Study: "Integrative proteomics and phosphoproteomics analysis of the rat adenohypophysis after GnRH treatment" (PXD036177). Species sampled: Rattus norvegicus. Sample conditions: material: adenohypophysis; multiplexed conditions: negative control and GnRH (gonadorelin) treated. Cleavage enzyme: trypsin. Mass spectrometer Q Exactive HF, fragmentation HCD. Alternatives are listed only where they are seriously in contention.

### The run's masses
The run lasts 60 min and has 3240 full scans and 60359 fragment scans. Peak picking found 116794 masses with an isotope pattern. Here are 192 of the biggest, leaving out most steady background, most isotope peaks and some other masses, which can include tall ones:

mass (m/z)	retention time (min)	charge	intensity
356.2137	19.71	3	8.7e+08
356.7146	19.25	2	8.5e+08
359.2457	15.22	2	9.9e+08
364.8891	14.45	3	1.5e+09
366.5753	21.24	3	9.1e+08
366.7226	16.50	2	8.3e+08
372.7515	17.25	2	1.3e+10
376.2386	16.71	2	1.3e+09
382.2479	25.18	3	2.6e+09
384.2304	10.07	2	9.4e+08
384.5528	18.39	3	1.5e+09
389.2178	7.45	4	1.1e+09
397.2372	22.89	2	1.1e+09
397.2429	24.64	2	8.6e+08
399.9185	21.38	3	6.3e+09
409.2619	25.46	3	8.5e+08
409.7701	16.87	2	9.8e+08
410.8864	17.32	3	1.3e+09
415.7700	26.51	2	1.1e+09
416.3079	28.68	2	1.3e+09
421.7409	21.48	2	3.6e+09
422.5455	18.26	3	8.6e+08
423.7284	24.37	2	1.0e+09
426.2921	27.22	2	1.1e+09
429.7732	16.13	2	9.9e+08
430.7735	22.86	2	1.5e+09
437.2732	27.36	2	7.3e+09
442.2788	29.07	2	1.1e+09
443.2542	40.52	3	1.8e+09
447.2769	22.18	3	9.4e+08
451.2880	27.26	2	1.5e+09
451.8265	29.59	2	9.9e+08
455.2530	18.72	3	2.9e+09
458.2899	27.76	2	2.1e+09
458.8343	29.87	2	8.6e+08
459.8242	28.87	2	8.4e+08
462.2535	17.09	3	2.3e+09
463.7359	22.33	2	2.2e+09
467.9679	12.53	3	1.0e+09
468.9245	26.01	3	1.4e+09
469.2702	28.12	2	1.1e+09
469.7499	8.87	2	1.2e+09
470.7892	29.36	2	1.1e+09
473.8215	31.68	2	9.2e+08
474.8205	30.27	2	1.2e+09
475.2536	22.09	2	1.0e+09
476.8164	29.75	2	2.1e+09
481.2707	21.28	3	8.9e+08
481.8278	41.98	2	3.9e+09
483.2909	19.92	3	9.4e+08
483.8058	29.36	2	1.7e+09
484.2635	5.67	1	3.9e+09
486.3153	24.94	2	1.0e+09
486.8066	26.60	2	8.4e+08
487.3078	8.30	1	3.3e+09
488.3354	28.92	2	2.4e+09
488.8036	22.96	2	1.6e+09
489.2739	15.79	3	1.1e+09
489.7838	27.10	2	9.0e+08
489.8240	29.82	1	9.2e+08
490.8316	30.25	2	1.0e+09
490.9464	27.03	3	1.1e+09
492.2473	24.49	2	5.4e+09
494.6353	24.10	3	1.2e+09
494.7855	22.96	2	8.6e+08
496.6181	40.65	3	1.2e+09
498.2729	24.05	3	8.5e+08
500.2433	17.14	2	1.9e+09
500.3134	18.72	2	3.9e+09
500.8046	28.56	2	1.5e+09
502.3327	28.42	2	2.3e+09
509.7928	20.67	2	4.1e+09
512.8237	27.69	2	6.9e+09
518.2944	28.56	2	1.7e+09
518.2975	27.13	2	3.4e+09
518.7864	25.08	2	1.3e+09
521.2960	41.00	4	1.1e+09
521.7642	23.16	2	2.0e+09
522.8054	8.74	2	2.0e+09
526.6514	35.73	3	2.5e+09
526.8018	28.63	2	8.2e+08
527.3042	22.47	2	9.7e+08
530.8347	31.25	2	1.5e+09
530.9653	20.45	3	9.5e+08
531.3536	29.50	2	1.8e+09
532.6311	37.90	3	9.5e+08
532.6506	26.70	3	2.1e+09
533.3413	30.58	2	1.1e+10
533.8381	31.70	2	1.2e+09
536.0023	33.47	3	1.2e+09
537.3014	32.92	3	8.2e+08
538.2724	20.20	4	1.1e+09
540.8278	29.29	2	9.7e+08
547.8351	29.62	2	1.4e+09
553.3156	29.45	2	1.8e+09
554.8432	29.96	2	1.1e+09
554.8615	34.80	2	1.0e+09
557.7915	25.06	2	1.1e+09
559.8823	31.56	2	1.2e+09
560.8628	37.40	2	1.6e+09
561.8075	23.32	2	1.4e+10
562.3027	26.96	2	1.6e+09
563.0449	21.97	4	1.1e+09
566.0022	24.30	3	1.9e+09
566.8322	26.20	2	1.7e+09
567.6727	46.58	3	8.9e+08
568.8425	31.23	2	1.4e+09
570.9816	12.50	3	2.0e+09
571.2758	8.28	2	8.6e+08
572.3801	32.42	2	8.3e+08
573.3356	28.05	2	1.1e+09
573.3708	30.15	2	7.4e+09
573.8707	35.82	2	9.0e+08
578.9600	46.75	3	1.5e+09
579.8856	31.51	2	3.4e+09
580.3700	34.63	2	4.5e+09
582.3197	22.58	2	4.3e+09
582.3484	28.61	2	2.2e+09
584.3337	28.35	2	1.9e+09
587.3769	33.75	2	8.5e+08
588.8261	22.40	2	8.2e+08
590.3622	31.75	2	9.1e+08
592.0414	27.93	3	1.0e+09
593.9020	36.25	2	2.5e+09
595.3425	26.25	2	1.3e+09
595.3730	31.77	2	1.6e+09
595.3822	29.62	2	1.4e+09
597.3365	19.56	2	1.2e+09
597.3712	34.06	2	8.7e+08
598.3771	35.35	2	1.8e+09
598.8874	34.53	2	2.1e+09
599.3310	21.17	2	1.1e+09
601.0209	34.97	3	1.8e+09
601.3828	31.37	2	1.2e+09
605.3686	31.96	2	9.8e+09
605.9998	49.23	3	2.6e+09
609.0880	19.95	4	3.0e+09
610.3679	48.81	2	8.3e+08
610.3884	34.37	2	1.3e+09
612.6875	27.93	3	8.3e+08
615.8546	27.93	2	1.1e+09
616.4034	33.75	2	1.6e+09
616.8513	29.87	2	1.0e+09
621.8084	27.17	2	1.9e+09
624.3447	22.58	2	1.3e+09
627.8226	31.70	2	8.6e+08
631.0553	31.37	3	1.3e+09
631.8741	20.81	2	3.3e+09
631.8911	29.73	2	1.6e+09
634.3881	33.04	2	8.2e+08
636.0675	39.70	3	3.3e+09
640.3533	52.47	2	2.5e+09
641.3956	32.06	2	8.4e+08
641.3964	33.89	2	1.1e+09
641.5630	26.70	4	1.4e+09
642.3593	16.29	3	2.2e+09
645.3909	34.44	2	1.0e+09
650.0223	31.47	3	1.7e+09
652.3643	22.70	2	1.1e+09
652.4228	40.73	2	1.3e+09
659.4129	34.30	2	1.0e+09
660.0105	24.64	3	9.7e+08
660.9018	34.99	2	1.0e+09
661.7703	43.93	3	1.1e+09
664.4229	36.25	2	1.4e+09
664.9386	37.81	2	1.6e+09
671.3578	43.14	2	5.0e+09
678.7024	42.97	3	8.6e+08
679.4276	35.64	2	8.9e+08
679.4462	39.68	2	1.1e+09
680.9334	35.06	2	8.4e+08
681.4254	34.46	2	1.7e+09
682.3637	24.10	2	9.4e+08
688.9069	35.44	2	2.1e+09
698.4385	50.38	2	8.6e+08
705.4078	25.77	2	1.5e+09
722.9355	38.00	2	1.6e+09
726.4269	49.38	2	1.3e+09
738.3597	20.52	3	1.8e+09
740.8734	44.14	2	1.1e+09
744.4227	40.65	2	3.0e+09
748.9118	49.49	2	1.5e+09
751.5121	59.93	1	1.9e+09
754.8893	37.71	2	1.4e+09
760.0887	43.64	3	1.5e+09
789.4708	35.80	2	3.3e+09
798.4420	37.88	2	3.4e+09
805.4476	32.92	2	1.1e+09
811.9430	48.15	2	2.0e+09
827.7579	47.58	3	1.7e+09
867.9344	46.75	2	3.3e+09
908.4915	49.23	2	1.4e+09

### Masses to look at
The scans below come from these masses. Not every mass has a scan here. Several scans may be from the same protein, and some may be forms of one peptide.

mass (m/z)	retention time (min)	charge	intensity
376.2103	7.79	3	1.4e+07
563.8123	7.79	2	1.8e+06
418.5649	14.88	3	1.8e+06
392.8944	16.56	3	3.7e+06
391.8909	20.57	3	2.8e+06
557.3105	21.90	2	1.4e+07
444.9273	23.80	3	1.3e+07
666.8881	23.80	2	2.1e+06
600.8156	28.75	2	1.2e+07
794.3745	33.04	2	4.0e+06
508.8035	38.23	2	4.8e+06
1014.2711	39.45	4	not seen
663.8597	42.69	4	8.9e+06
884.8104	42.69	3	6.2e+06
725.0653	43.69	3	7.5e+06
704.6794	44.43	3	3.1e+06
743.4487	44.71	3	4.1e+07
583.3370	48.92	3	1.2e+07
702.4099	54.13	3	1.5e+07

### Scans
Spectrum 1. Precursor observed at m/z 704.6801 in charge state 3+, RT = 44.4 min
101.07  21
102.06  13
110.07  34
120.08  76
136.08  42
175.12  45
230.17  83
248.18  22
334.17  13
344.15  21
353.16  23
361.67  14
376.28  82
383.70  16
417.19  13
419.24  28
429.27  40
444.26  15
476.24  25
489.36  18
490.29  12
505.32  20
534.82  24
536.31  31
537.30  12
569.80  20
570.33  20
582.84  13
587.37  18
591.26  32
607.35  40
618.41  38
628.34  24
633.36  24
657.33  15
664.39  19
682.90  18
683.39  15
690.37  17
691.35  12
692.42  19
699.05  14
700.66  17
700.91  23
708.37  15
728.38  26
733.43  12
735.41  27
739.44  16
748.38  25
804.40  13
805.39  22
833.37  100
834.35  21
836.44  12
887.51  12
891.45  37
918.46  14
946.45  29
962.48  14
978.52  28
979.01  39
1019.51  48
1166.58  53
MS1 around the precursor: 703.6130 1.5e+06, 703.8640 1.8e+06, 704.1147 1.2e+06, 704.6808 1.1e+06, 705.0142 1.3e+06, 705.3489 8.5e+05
Candidates, best first:
1. (tmt)-DMDNQIFGAYATHPFR, 99%
Peak annotations:
- immonium Q, 101.07
- immonium H, 110.07
- immonium F, 120.08
- immonium Y, 136.08
- y1, 175.12
- cleaved tag, 230.17
- y3, 419.24
- b2, 476.24
- b3, 591.26
- y6, 728.38
- b5, 833.37
- y7, 891.45
- a6, 918.46
- b6, 946.45
- y8, 962.48
- y9, 1019.51
- y10, 1166.58

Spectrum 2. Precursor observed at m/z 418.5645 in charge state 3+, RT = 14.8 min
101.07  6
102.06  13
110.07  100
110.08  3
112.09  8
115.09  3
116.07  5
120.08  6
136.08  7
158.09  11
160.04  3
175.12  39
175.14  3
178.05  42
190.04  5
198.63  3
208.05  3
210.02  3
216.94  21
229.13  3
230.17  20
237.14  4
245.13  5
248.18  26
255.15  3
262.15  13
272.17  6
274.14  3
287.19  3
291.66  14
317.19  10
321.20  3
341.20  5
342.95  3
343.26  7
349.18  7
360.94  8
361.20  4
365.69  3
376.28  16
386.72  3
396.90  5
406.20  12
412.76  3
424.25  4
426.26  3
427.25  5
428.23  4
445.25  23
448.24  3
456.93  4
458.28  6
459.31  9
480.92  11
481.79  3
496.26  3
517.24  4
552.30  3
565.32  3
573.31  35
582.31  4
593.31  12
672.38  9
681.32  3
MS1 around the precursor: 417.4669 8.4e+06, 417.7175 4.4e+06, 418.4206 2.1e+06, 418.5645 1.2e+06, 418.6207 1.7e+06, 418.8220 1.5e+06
Candidates, best first:
1. (tmt)-LN(deam)DVHQAAR, 99%
Peak annotations:
- immonium Q, 101.07
- immonium H, 110.07
- immonium R-NH3, 112.09
- y1-NH3, 158.09
- y1, 175.12
- y2-NH3, 229.13
- cleaved tag, 230.17
- VH internal, 237.14
- y5 2+, 291.66
- y3, 317.19
- y6 2+, 341.20
- b1, 343.26
- y4-NH3, 428.23
- y4, 445.25
- b2, 458.28
- b7-NH3 2+, 496.26
- b3, 573.31
- y5, 582.31
- b4, 672.38

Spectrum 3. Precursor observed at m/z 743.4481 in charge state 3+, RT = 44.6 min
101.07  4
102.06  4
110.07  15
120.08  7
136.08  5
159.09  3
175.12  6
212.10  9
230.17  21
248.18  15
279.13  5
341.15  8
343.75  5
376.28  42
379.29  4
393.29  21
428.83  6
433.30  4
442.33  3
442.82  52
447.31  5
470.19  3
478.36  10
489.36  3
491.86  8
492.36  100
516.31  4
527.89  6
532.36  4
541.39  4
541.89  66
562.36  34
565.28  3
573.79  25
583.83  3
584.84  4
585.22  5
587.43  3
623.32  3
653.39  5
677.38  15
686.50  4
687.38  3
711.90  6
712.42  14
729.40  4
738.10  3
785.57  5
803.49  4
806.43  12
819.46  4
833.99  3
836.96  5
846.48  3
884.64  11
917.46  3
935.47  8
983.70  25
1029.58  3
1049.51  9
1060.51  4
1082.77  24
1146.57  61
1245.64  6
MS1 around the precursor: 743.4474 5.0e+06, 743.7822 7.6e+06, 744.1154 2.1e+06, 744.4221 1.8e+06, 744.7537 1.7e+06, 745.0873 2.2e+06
Candidates, best first:
1. (tmt)-K(tmt)VVVVVPNEEDWK(tmt), 99%
Peak annotations:
- immonium E, 102.06
- immonium W, 159.09
- PN internal, 212.10
- cleaved tag, 230.17
- PNE internal, 341.15
- b2 2+, 343.75
- y1, 376.28
- b3 2+, 393.29
- b4 2+, 442.82
- PNEE internal, 470.19
- b5 2+, 492.36
- b6 2+, 541.89
- y2, 562.36
- y7 2+, 573.79
- PNEED internal, 585.22
- b1, 587.43
- y8 2+, 623.32
- y3, 677.38
- b2, 686.50
- b3, 785.57
- y4, 806.43
- b11 2+, 833.99
- b4, 884.64
- y5-H2O, 917.46
- y5, 935.47
- b5, 983.70
- y6, 1049.51
- b6, 1082.77
- y7, 1146.57
- y8, 1245.64

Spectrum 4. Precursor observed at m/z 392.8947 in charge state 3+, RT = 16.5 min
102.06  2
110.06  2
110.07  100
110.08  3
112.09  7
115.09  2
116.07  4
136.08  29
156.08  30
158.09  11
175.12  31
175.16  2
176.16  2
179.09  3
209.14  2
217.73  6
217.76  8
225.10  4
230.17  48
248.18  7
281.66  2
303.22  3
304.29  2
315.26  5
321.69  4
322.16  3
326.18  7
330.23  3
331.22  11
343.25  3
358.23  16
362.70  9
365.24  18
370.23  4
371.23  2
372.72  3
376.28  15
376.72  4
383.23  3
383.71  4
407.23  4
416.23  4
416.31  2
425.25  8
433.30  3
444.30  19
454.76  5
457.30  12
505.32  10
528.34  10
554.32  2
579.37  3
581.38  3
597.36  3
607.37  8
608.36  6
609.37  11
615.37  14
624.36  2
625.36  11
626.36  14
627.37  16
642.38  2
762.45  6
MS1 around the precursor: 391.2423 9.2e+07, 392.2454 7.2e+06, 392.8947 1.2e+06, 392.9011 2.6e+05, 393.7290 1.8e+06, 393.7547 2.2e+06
Candidates, best first:
1. (tmt)-QVASHVGLH, 99%
Peak annotations:
- immonium H, 110.07
- y1, 156.08
- cleaved tag, 230.17
- y5 2+, 281.66
- y3, 326.18
- a1, 330.23
- b1, 358.23
- b5 2+, 376.72
- y4, 425.25
- b7 2+, 454.76
- b2, 457.30
- b3, 528.34
- b4-H2O, 597.36
- b4, 615.37

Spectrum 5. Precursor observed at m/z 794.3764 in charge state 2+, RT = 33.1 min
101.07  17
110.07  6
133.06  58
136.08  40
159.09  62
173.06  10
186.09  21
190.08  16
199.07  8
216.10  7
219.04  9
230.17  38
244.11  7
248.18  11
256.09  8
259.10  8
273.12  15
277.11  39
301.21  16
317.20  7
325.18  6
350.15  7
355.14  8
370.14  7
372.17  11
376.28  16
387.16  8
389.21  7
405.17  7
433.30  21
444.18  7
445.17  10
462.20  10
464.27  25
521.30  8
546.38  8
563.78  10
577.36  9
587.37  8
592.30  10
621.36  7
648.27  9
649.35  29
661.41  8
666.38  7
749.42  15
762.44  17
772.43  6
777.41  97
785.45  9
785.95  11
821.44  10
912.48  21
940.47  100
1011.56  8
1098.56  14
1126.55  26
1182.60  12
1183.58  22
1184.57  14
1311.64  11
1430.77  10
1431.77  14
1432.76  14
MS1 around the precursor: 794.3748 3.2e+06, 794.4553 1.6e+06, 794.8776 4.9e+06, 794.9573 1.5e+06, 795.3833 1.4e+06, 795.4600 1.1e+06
Candidates, best first:
1. (tmt)-AYGQQYWGQSGN, 99%
Peak annotations:
- immonium Q, 101.07
- y1, 133.06
- immonium Y, 136.08
- immonium W, 159.09
- y2-NH3, 173.06
- GQ internal, 186.09
- y2, 190.08
- QS internal, 216.10
- cleaved tag, 230.17
- WG internal, 244.11
- y3-H2O, 259.10
- GQS internal, 273.12
- y3, 277.11
- b1, 301.21
- YW internal, 350.15
- WGQ internal, 372.17
- y4-H2O, 387.16
- y4, 405.17
- y5-H2O, 444.18
- y5-NH3, 445.17
- y5, 462.20
- b2, 464.27
- b3, 521.30
- a4, 621.36
- y6, 648.27
- b4, 649.35
- a5, 749.42
- b5, 777.41
- a6, 912.48
- b6, 940.47
- a7, 1098.56
- b7, 1126.55
- b8, 1183.58
- b9, 1311.64

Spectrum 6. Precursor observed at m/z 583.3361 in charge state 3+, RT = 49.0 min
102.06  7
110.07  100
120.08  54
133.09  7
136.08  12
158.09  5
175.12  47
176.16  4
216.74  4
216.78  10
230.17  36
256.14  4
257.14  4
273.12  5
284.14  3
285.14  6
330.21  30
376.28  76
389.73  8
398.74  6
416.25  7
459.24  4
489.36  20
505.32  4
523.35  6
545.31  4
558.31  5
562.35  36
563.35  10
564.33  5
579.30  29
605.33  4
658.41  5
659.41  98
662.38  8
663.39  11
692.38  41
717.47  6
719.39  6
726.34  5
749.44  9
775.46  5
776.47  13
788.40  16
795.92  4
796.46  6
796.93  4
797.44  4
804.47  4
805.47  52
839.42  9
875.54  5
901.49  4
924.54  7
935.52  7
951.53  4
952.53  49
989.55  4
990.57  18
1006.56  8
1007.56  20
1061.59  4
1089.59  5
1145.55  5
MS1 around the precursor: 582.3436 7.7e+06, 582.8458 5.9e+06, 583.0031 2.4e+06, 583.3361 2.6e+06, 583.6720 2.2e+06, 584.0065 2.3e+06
Candidates, best first:
1. (tmt)-FSDIIFHPWK(tmt), 99%
Peak annotations:
- immonium H, 110.07
- immonium F, 120.08
- cleaved tag, 230.17
- PW-CO internal, 256.14
- FH-CO internal, 257.14
- PW internal, 284.14
- FH internal, 285.14
- y3 2+, 330.21
- y1, 376.28
- y4 2+, 398.74
- y2, 562.35
- b3, 579.30
- y3, 659.41
- b4, 692.38
- y4, 796.46
- b5, 805.47
- a6, 924.54
- b6, 952.53
- b7, 1089.59

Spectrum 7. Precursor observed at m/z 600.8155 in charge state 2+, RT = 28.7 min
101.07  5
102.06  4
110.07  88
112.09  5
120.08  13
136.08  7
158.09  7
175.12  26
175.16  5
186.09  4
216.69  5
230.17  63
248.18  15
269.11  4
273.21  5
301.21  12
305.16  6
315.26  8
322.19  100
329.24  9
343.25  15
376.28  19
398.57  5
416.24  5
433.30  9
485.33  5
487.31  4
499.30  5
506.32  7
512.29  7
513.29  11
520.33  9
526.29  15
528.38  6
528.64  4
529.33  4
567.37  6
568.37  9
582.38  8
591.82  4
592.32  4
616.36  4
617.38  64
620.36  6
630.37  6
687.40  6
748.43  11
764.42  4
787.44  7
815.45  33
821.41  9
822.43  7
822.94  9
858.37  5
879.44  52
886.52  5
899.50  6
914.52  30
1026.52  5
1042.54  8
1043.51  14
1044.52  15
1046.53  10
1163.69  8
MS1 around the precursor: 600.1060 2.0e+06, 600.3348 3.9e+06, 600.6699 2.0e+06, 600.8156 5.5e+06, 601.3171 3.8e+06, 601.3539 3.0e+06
Candidates, best first:
1. (tmt)-LYNSGDFR, 99%
Peak annotations:
- immonium R-NH3, 112.09
- immonium F, 120.08
- immonium Y, 136.08
- y1-NH3, 158.09
- y1, 175.12
- cleaved tag, 230.17
- y2-NH3, 305.16
- a1, 315.26
- y2, 322.19
- b1, 343.25
- b2, 506.32
- b3, 620.36
- b5, 764.42
- y7, 858.37
- b6, 879.44

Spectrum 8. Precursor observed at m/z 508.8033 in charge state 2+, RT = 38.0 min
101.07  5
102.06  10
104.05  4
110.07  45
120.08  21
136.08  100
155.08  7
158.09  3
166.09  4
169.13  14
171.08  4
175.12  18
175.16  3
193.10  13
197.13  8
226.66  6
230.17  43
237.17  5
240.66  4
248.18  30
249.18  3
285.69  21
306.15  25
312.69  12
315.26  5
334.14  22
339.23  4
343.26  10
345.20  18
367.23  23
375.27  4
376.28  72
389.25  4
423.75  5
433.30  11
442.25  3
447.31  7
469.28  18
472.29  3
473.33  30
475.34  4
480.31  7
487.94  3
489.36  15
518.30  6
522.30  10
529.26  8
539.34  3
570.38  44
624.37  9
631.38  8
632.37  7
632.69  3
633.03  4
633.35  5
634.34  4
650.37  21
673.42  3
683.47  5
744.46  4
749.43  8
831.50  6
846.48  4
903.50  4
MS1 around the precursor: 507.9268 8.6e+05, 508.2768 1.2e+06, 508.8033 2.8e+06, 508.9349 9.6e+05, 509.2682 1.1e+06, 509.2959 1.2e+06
Candidates, best first:
1. (ac)-AGYLPPK(tmt), 98%
Peak annotations:
- immonium Y, 136.08
- b2, 171.08
- cleaved tag, 230.17
- a3, 306.15
- b3, 334.14
- y1, 376.28
- y2, 473.33
- y3, 570.38
- y4, 683.47

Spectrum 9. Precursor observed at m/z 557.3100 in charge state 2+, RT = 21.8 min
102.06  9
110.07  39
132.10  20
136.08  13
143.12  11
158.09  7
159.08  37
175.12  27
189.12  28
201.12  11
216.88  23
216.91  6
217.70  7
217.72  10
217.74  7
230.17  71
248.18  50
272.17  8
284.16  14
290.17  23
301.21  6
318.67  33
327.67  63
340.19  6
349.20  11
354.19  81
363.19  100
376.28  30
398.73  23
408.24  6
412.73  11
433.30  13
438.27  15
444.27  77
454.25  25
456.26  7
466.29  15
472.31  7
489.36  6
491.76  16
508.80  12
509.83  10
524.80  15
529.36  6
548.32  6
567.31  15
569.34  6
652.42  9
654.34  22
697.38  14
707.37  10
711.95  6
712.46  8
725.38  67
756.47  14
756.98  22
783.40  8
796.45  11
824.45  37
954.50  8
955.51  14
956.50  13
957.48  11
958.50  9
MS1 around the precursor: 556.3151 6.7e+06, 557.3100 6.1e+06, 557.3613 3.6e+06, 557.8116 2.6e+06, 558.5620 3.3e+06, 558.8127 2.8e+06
Candidates, best first:
1. (tmt)-AHESAVTGL, 99%
Peak annotations:
- immonium E, 102.06
- immonium H, 110.07
- y1, 132.10
- SA internal, 159.08
- y2, 189.12
- VT internal, 201.12
- cleaved tag, 230.17
- y3, 290.17
- b1, 301.21
- b4-H2O 2+, 318.67
- b4 2+, 327.67
- b5-H2O 2+, 354.19
- b5 2+, 363.19
- b6 2+, 412.73
- b2, 438.27
- b7-H2O 2+, 454.25
- b8 2+, 491.76
- b3, 567.31
- b4, 654.34
- a5, 697.38
- b5-H2O, 707.37
- b5, 725.38
- a6, 796.45
- b6, 824.45

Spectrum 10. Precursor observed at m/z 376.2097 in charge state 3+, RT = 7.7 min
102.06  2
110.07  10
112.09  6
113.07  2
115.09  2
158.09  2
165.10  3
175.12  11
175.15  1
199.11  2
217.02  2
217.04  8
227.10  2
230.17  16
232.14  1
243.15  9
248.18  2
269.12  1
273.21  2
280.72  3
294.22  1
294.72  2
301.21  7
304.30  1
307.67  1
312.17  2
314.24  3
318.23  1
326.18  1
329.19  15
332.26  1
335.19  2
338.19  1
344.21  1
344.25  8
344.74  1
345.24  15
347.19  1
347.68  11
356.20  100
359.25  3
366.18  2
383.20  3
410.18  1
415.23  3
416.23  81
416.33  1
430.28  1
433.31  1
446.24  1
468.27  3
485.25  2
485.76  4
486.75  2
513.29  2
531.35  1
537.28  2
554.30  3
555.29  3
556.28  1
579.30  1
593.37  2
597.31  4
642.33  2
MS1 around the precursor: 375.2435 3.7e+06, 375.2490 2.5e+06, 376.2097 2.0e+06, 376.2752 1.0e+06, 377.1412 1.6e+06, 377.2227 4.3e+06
Candidates, best first:
1. (tmt)-ADPERPGR, 99%
Peak annotations:
- immonium E, 102.06
- immonium R-NH3, 112.09
- y1-NH3, 158.09
- y3 2+, 165.10
- y1, 175.12
- PE-CO internal, 199.11
- PE internal, 227.10
- cleaved tag, 230.17
- y2, 232.14
- y4 2+, 243.15
- a1, 273.21
- b1, 301.21
- y5 2+, 307.67
- y3-NH3, 312.17
- y3, 329.19
- y6-H2O 2+, 347.19
- y6-NH3 2+, 347.68
- y6 2+, 356.20
- b2, 416.23
- y4-NH3, 468.27
- b3, 513.29
- PERPG internal, 537.28
- y5-NH3, 597.31
- b4, 642.33

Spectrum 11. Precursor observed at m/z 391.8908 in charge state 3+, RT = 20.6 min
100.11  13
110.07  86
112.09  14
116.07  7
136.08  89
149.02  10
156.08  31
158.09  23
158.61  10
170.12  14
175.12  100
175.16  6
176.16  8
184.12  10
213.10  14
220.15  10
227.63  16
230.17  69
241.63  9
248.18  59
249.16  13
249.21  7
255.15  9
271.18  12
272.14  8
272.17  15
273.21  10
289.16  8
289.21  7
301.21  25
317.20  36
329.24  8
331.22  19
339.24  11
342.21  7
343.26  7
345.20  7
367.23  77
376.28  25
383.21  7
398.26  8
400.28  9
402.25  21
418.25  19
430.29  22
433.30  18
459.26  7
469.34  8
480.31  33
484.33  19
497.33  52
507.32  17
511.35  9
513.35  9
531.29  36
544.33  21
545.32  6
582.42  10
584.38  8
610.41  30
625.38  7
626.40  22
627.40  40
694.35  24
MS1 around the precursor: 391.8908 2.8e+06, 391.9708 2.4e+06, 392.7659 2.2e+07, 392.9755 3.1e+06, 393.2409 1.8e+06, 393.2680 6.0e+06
Candidates, best first:
1. (tmt)-HLYELNR, 99%
Peak annotations:
- immonium H, 110.07
- immonium R-NH3, 112.09
- immonium Y, 136.08
- y1-NH3, 158.09
- y1, 175.12
- b1 2+, 184.12
- cleaved tag, 230.17
- y2-NH3, 272.14
- y2, 289.16
- a1, 339.24
- b1, 367.23
- y3, 402.25
- b2, 480.31
- y4, 531.29
- y5, 694.35

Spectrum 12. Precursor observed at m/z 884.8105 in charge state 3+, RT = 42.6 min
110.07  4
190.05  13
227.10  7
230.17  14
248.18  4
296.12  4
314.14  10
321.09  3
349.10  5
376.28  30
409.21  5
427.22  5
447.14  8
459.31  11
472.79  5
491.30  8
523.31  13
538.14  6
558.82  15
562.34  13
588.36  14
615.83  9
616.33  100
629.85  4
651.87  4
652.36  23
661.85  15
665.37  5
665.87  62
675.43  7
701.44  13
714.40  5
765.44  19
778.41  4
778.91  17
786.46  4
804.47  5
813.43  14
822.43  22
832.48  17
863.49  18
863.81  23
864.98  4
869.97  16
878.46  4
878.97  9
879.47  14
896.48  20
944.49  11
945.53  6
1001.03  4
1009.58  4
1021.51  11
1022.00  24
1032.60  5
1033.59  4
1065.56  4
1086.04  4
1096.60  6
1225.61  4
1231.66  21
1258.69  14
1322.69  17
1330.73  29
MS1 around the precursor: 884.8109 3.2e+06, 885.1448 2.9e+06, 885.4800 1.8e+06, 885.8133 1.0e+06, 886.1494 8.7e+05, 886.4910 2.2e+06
Candidates, best first:
1. (tmt)-K(tmt)EVEGDDVPESIMLEM(ox)K(tmt), 99%
Peak annotations:
- PE internal, 227.10
- cleaved tag, 230.17
- PES-H2O internal, 296.12
- PES internal, 314.14
- y1, 376.28
- PESI internal, 427.22
- y2-CH4SO, 459.31
- b4 2+, 472.79
- y2, 523.31
- b6 2+, 558.82
- y3-CH4SO, 588.36
- b7 2+, 616.33
- y9-CH4SO 2+, 629.85
- y3, 652.36
- y9 2+, 661.85
- b8 2+, 665.87
- y4-CH4SO, 701.44
- b9 2+, 714.40
- y4, 765.44
- b10 2+, 778.91
- b11-H2O 2+, 813.43
- b11 2+, 822.43
- y5-CH4SO, 832.48
- b12-H2O 2+, 869.97
- y5-H2O, 878.46
- b12 2+, 878.97
- b12 2+ isotope, 879.47
- y5, 896.48
- b13 2+, 944.49
- b14 2+, 1001.03
- y7-CH4SO, 1032.60
- b15 2+, 1065.56
- y7, 1096.60
- b7, 1231.66
- y9-CH4SO, 1258.69
- y9, 1322.69
- b8, 1330.73

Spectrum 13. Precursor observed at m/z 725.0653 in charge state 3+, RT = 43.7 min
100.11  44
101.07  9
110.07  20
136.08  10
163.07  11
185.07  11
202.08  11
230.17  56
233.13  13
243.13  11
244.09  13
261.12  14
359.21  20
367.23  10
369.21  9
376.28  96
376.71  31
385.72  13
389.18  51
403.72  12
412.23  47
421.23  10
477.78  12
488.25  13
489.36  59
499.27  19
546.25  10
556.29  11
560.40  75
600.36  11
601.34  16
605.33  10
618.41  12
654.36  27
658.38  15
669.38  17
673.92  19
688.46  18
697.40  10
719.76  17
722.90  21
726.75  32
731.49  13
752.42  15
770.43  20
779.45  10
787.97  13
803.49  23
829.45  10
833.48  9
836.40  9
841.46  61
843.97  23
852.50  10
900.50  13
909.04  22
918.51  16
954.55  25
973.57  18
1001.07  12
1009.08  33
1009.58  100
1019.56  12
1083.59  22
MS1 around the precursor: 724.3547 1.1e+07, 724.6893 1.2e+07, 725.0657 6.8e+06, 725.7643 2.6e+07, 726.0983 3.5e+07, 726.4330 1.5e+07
Candidates, best first:
1. (tmt)-GPDGLTALEATDN(deam)QAIK(tmt), 95%
Peak annotations:
- immonium Q, 101.07
- cleaved tag, 230.17
- y1, 376.28
- y2, 489.36
- b3, 499.27
- b4, 556.29
- y3, 560.40
- b5, 669.38
- y4, 688.46
- b6-H2O, 752.42
- b6, 770.43
- y5, 803.49
- y14-NH3 2+, 829.45
- b7, 841.46
- y6-H2O, 900.50
- y6, 918.51
- b8, 954.55
- y7, 1019.56
- b9, 1083.59

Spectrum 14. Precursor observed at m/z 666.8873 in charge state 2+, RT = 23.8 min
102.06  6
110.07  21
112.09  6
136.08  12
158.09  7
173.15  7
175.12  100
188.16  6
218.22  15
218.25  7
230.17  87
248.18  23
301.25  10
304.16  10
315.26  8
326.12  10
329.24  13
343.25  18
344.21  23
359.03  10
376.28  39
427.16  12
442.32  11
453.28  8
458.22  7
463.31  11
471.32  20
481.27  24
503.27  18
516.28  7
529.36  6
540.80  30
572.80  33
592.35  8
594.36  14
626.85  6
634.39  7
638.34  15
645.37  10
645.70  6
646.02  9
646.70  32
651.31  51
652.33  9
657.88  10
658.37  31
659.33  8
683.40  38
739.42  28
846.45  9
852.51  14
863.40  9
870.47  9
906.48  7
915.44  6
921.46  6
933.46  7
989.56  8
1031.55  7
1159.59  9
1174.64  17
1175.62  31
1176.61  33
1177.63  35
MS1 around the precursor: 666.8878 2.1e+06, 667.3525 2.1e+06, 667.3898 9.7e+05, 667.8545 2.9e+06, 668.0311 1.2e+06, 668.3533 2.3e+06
Candidates, best first:
1. (tmt)-NHLFESK(tmt), 99%
Peak annotations:
- immonium E, 102.06
- immonium H, 110.07
- cleaved tag, 230.17
- b1, 344.21
- y1, 376.28
- a2, 453.28
- y2, 463.31
- b2, 481.27
- y3, 592.35
- b3, 594.36
- parent-H2O 2+, 657.88
- parent-NH3 2+, 658.37
- y4, 739.42
- y5, 852.51
- b5, 870.47
- y6, 989.56

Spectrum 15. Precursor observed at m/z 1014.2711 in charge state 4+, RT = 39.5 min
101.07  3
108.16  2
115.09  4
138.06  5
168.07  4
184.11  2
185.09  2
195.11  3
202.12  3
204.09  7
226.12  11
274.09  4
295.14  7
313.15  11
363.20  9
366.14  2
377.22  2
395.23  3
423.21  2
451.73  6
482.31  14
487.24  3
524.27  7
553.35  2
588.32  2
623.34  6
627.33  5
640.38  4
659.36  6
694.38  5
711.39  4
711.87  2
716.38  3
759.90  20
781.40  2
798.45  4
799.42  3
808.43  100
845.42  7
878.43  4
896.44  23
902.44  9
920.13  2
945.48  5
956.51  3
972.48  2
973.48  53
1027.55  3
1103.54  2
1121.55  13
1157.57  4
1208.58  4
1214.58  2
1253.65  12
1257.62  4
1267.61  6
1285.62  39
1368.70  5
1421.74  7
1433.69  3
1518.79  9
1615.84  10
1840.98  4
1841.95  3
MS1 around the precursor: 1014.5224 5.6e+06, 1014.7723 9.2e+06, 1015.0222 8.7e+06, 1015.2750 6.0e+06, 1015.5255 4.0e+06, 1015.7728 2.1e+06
Candidates, best first: unassigned

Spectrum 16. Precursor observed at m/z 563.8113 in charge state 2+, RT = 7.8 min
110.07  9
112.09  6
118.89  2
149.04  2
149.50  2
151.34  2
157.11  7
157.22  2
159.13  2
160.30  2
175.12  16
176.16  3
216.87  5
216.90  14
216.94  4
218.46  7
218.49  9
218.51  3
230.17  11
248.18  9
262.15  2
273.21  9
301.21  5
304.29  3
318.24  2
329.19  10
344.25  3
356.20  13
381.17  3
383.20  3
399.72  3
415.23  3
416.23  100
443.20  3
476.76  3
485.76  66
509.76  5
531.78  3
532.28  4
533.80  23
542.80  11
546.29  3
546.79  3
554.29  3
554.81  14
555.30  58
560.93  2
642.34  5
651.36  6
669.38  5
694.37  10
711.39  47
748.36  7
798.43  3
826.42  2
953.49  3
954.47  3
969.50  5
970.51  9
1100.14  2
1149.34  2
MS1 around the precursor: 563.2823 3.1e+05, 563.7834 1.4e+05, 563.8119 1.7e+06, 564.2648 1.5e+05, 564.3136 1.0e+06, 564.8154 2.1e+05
The same neutral mass as scan 10, in a different charge state and at about the same time. Recurring here: scan 10's b1, b2, b4, y1, y3 and y6 2+.
Candidates, best first:
1. (tmt)-ADPERPGR, 90%
Peak annotations:
- immonium R-NH3, 112.09
- y1-H2O, 157.11
- y1, 175.12
- cleaved tag, 230.17
- a1, 273.21
- b1, 301.21
- y3, 329.19
- y6 2+, 356.20
- PER internal, 383.20
- b5 2+, 399.72
- b2, 416.23
- b7 2+, 476.76
- parent-H2O 2+, 554.81
- parent-NH3 2+, 555.30
- b4, 642.34
- y6-NH3, 694.37
- y6, 711.39
- b5, 798.43
- y7, 826.42

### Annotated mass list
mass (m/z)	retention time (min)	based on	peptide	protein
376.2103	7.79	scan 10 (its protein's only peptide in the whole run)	(tmt)-ADPERPGR	Sharpin (rests on one peptide)
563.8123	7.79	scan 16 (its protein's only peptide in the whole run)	(tmt)-ADPERPGR	Sharpin (rests on one peptide)
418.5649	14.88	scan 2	(tmt)-LN(deam)DVHQAAR	P3h4
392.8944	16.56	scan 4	(tmt)-QVASHVGLH	Prpf19
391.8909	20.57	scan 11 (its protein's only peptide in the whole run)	(tmt)-HLYELNR	Usp32 (rests on one peptide)
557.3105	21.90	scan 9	(tmt)-AHESAVTGL	Prpf19
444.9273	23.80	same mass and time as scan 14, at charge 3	(tmt)-NHLFESK(tmt)	Fkbp3
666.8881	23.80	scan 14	(tmt)-NHLFESK(tmt)	Fkbp3
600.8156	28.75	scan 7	(tmt)-LYNSGDFR	P3h4
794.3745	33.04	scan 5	(tmt)-AYGQQYWGQSGN	Hnrnpul2
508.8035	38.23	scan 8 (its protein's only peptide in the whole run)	(ac)-AGYLPPK(tmt)	Plscr3 (rests on one peptide)
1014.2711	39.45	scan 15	not assigned	-
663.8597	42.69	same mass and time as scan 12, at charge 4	(tmt)-K(tmt)EVEGDDVPESIMLEM(ox)K(tmt)	Hnrnpul2
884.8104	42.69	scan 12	(tmt)-K(tmt)EVEGDDVPESIMLEM(ox)K(tmt)	Hnrnpul2
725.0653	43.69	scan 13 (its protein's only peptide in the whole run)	(tmt)-GPDGLTALEATDN(deam)QAIK(tmt)	Mtpn (rests on one peptide)
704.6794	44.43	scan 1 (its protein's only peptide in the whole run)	(tmt)-DMDNQIFGAYATHPFR	Ncoa7 (rests on one peptide)
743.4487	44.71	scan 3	(tmt)-K(tmt)VVVVVPNEEDWK(tmt)	Hnrnpul2
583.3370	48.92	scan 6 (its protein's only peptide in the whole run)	(tmt)-FSDIIFHPWK(tmt)	Gramd1b (rests on one peptide)
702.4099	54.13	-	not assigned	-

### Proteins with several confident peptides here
- Scans 2 and 7: 2 peptides of Endoplasmic reticulum protein SC65 (P3h4, Q64375). These scans cover residues 220-227 and 312-320 of its 443 residues.
- Scans 3, 5 and 12: 3 peptides of Heterogeneous nuclear ribonucleoprotein U-like protein 2 (Hnrnpul2, A6HZV0). These scans cover residues 569-581, 588-604 and 683-694 of its 758 residues.
- Scans 4 and 9: 2 peptides of Pre-mRNA-processing factor 19 (Prpf19, Q9JMJ4). These scans cover residues 209-217 and 304-312 of its 504 residues.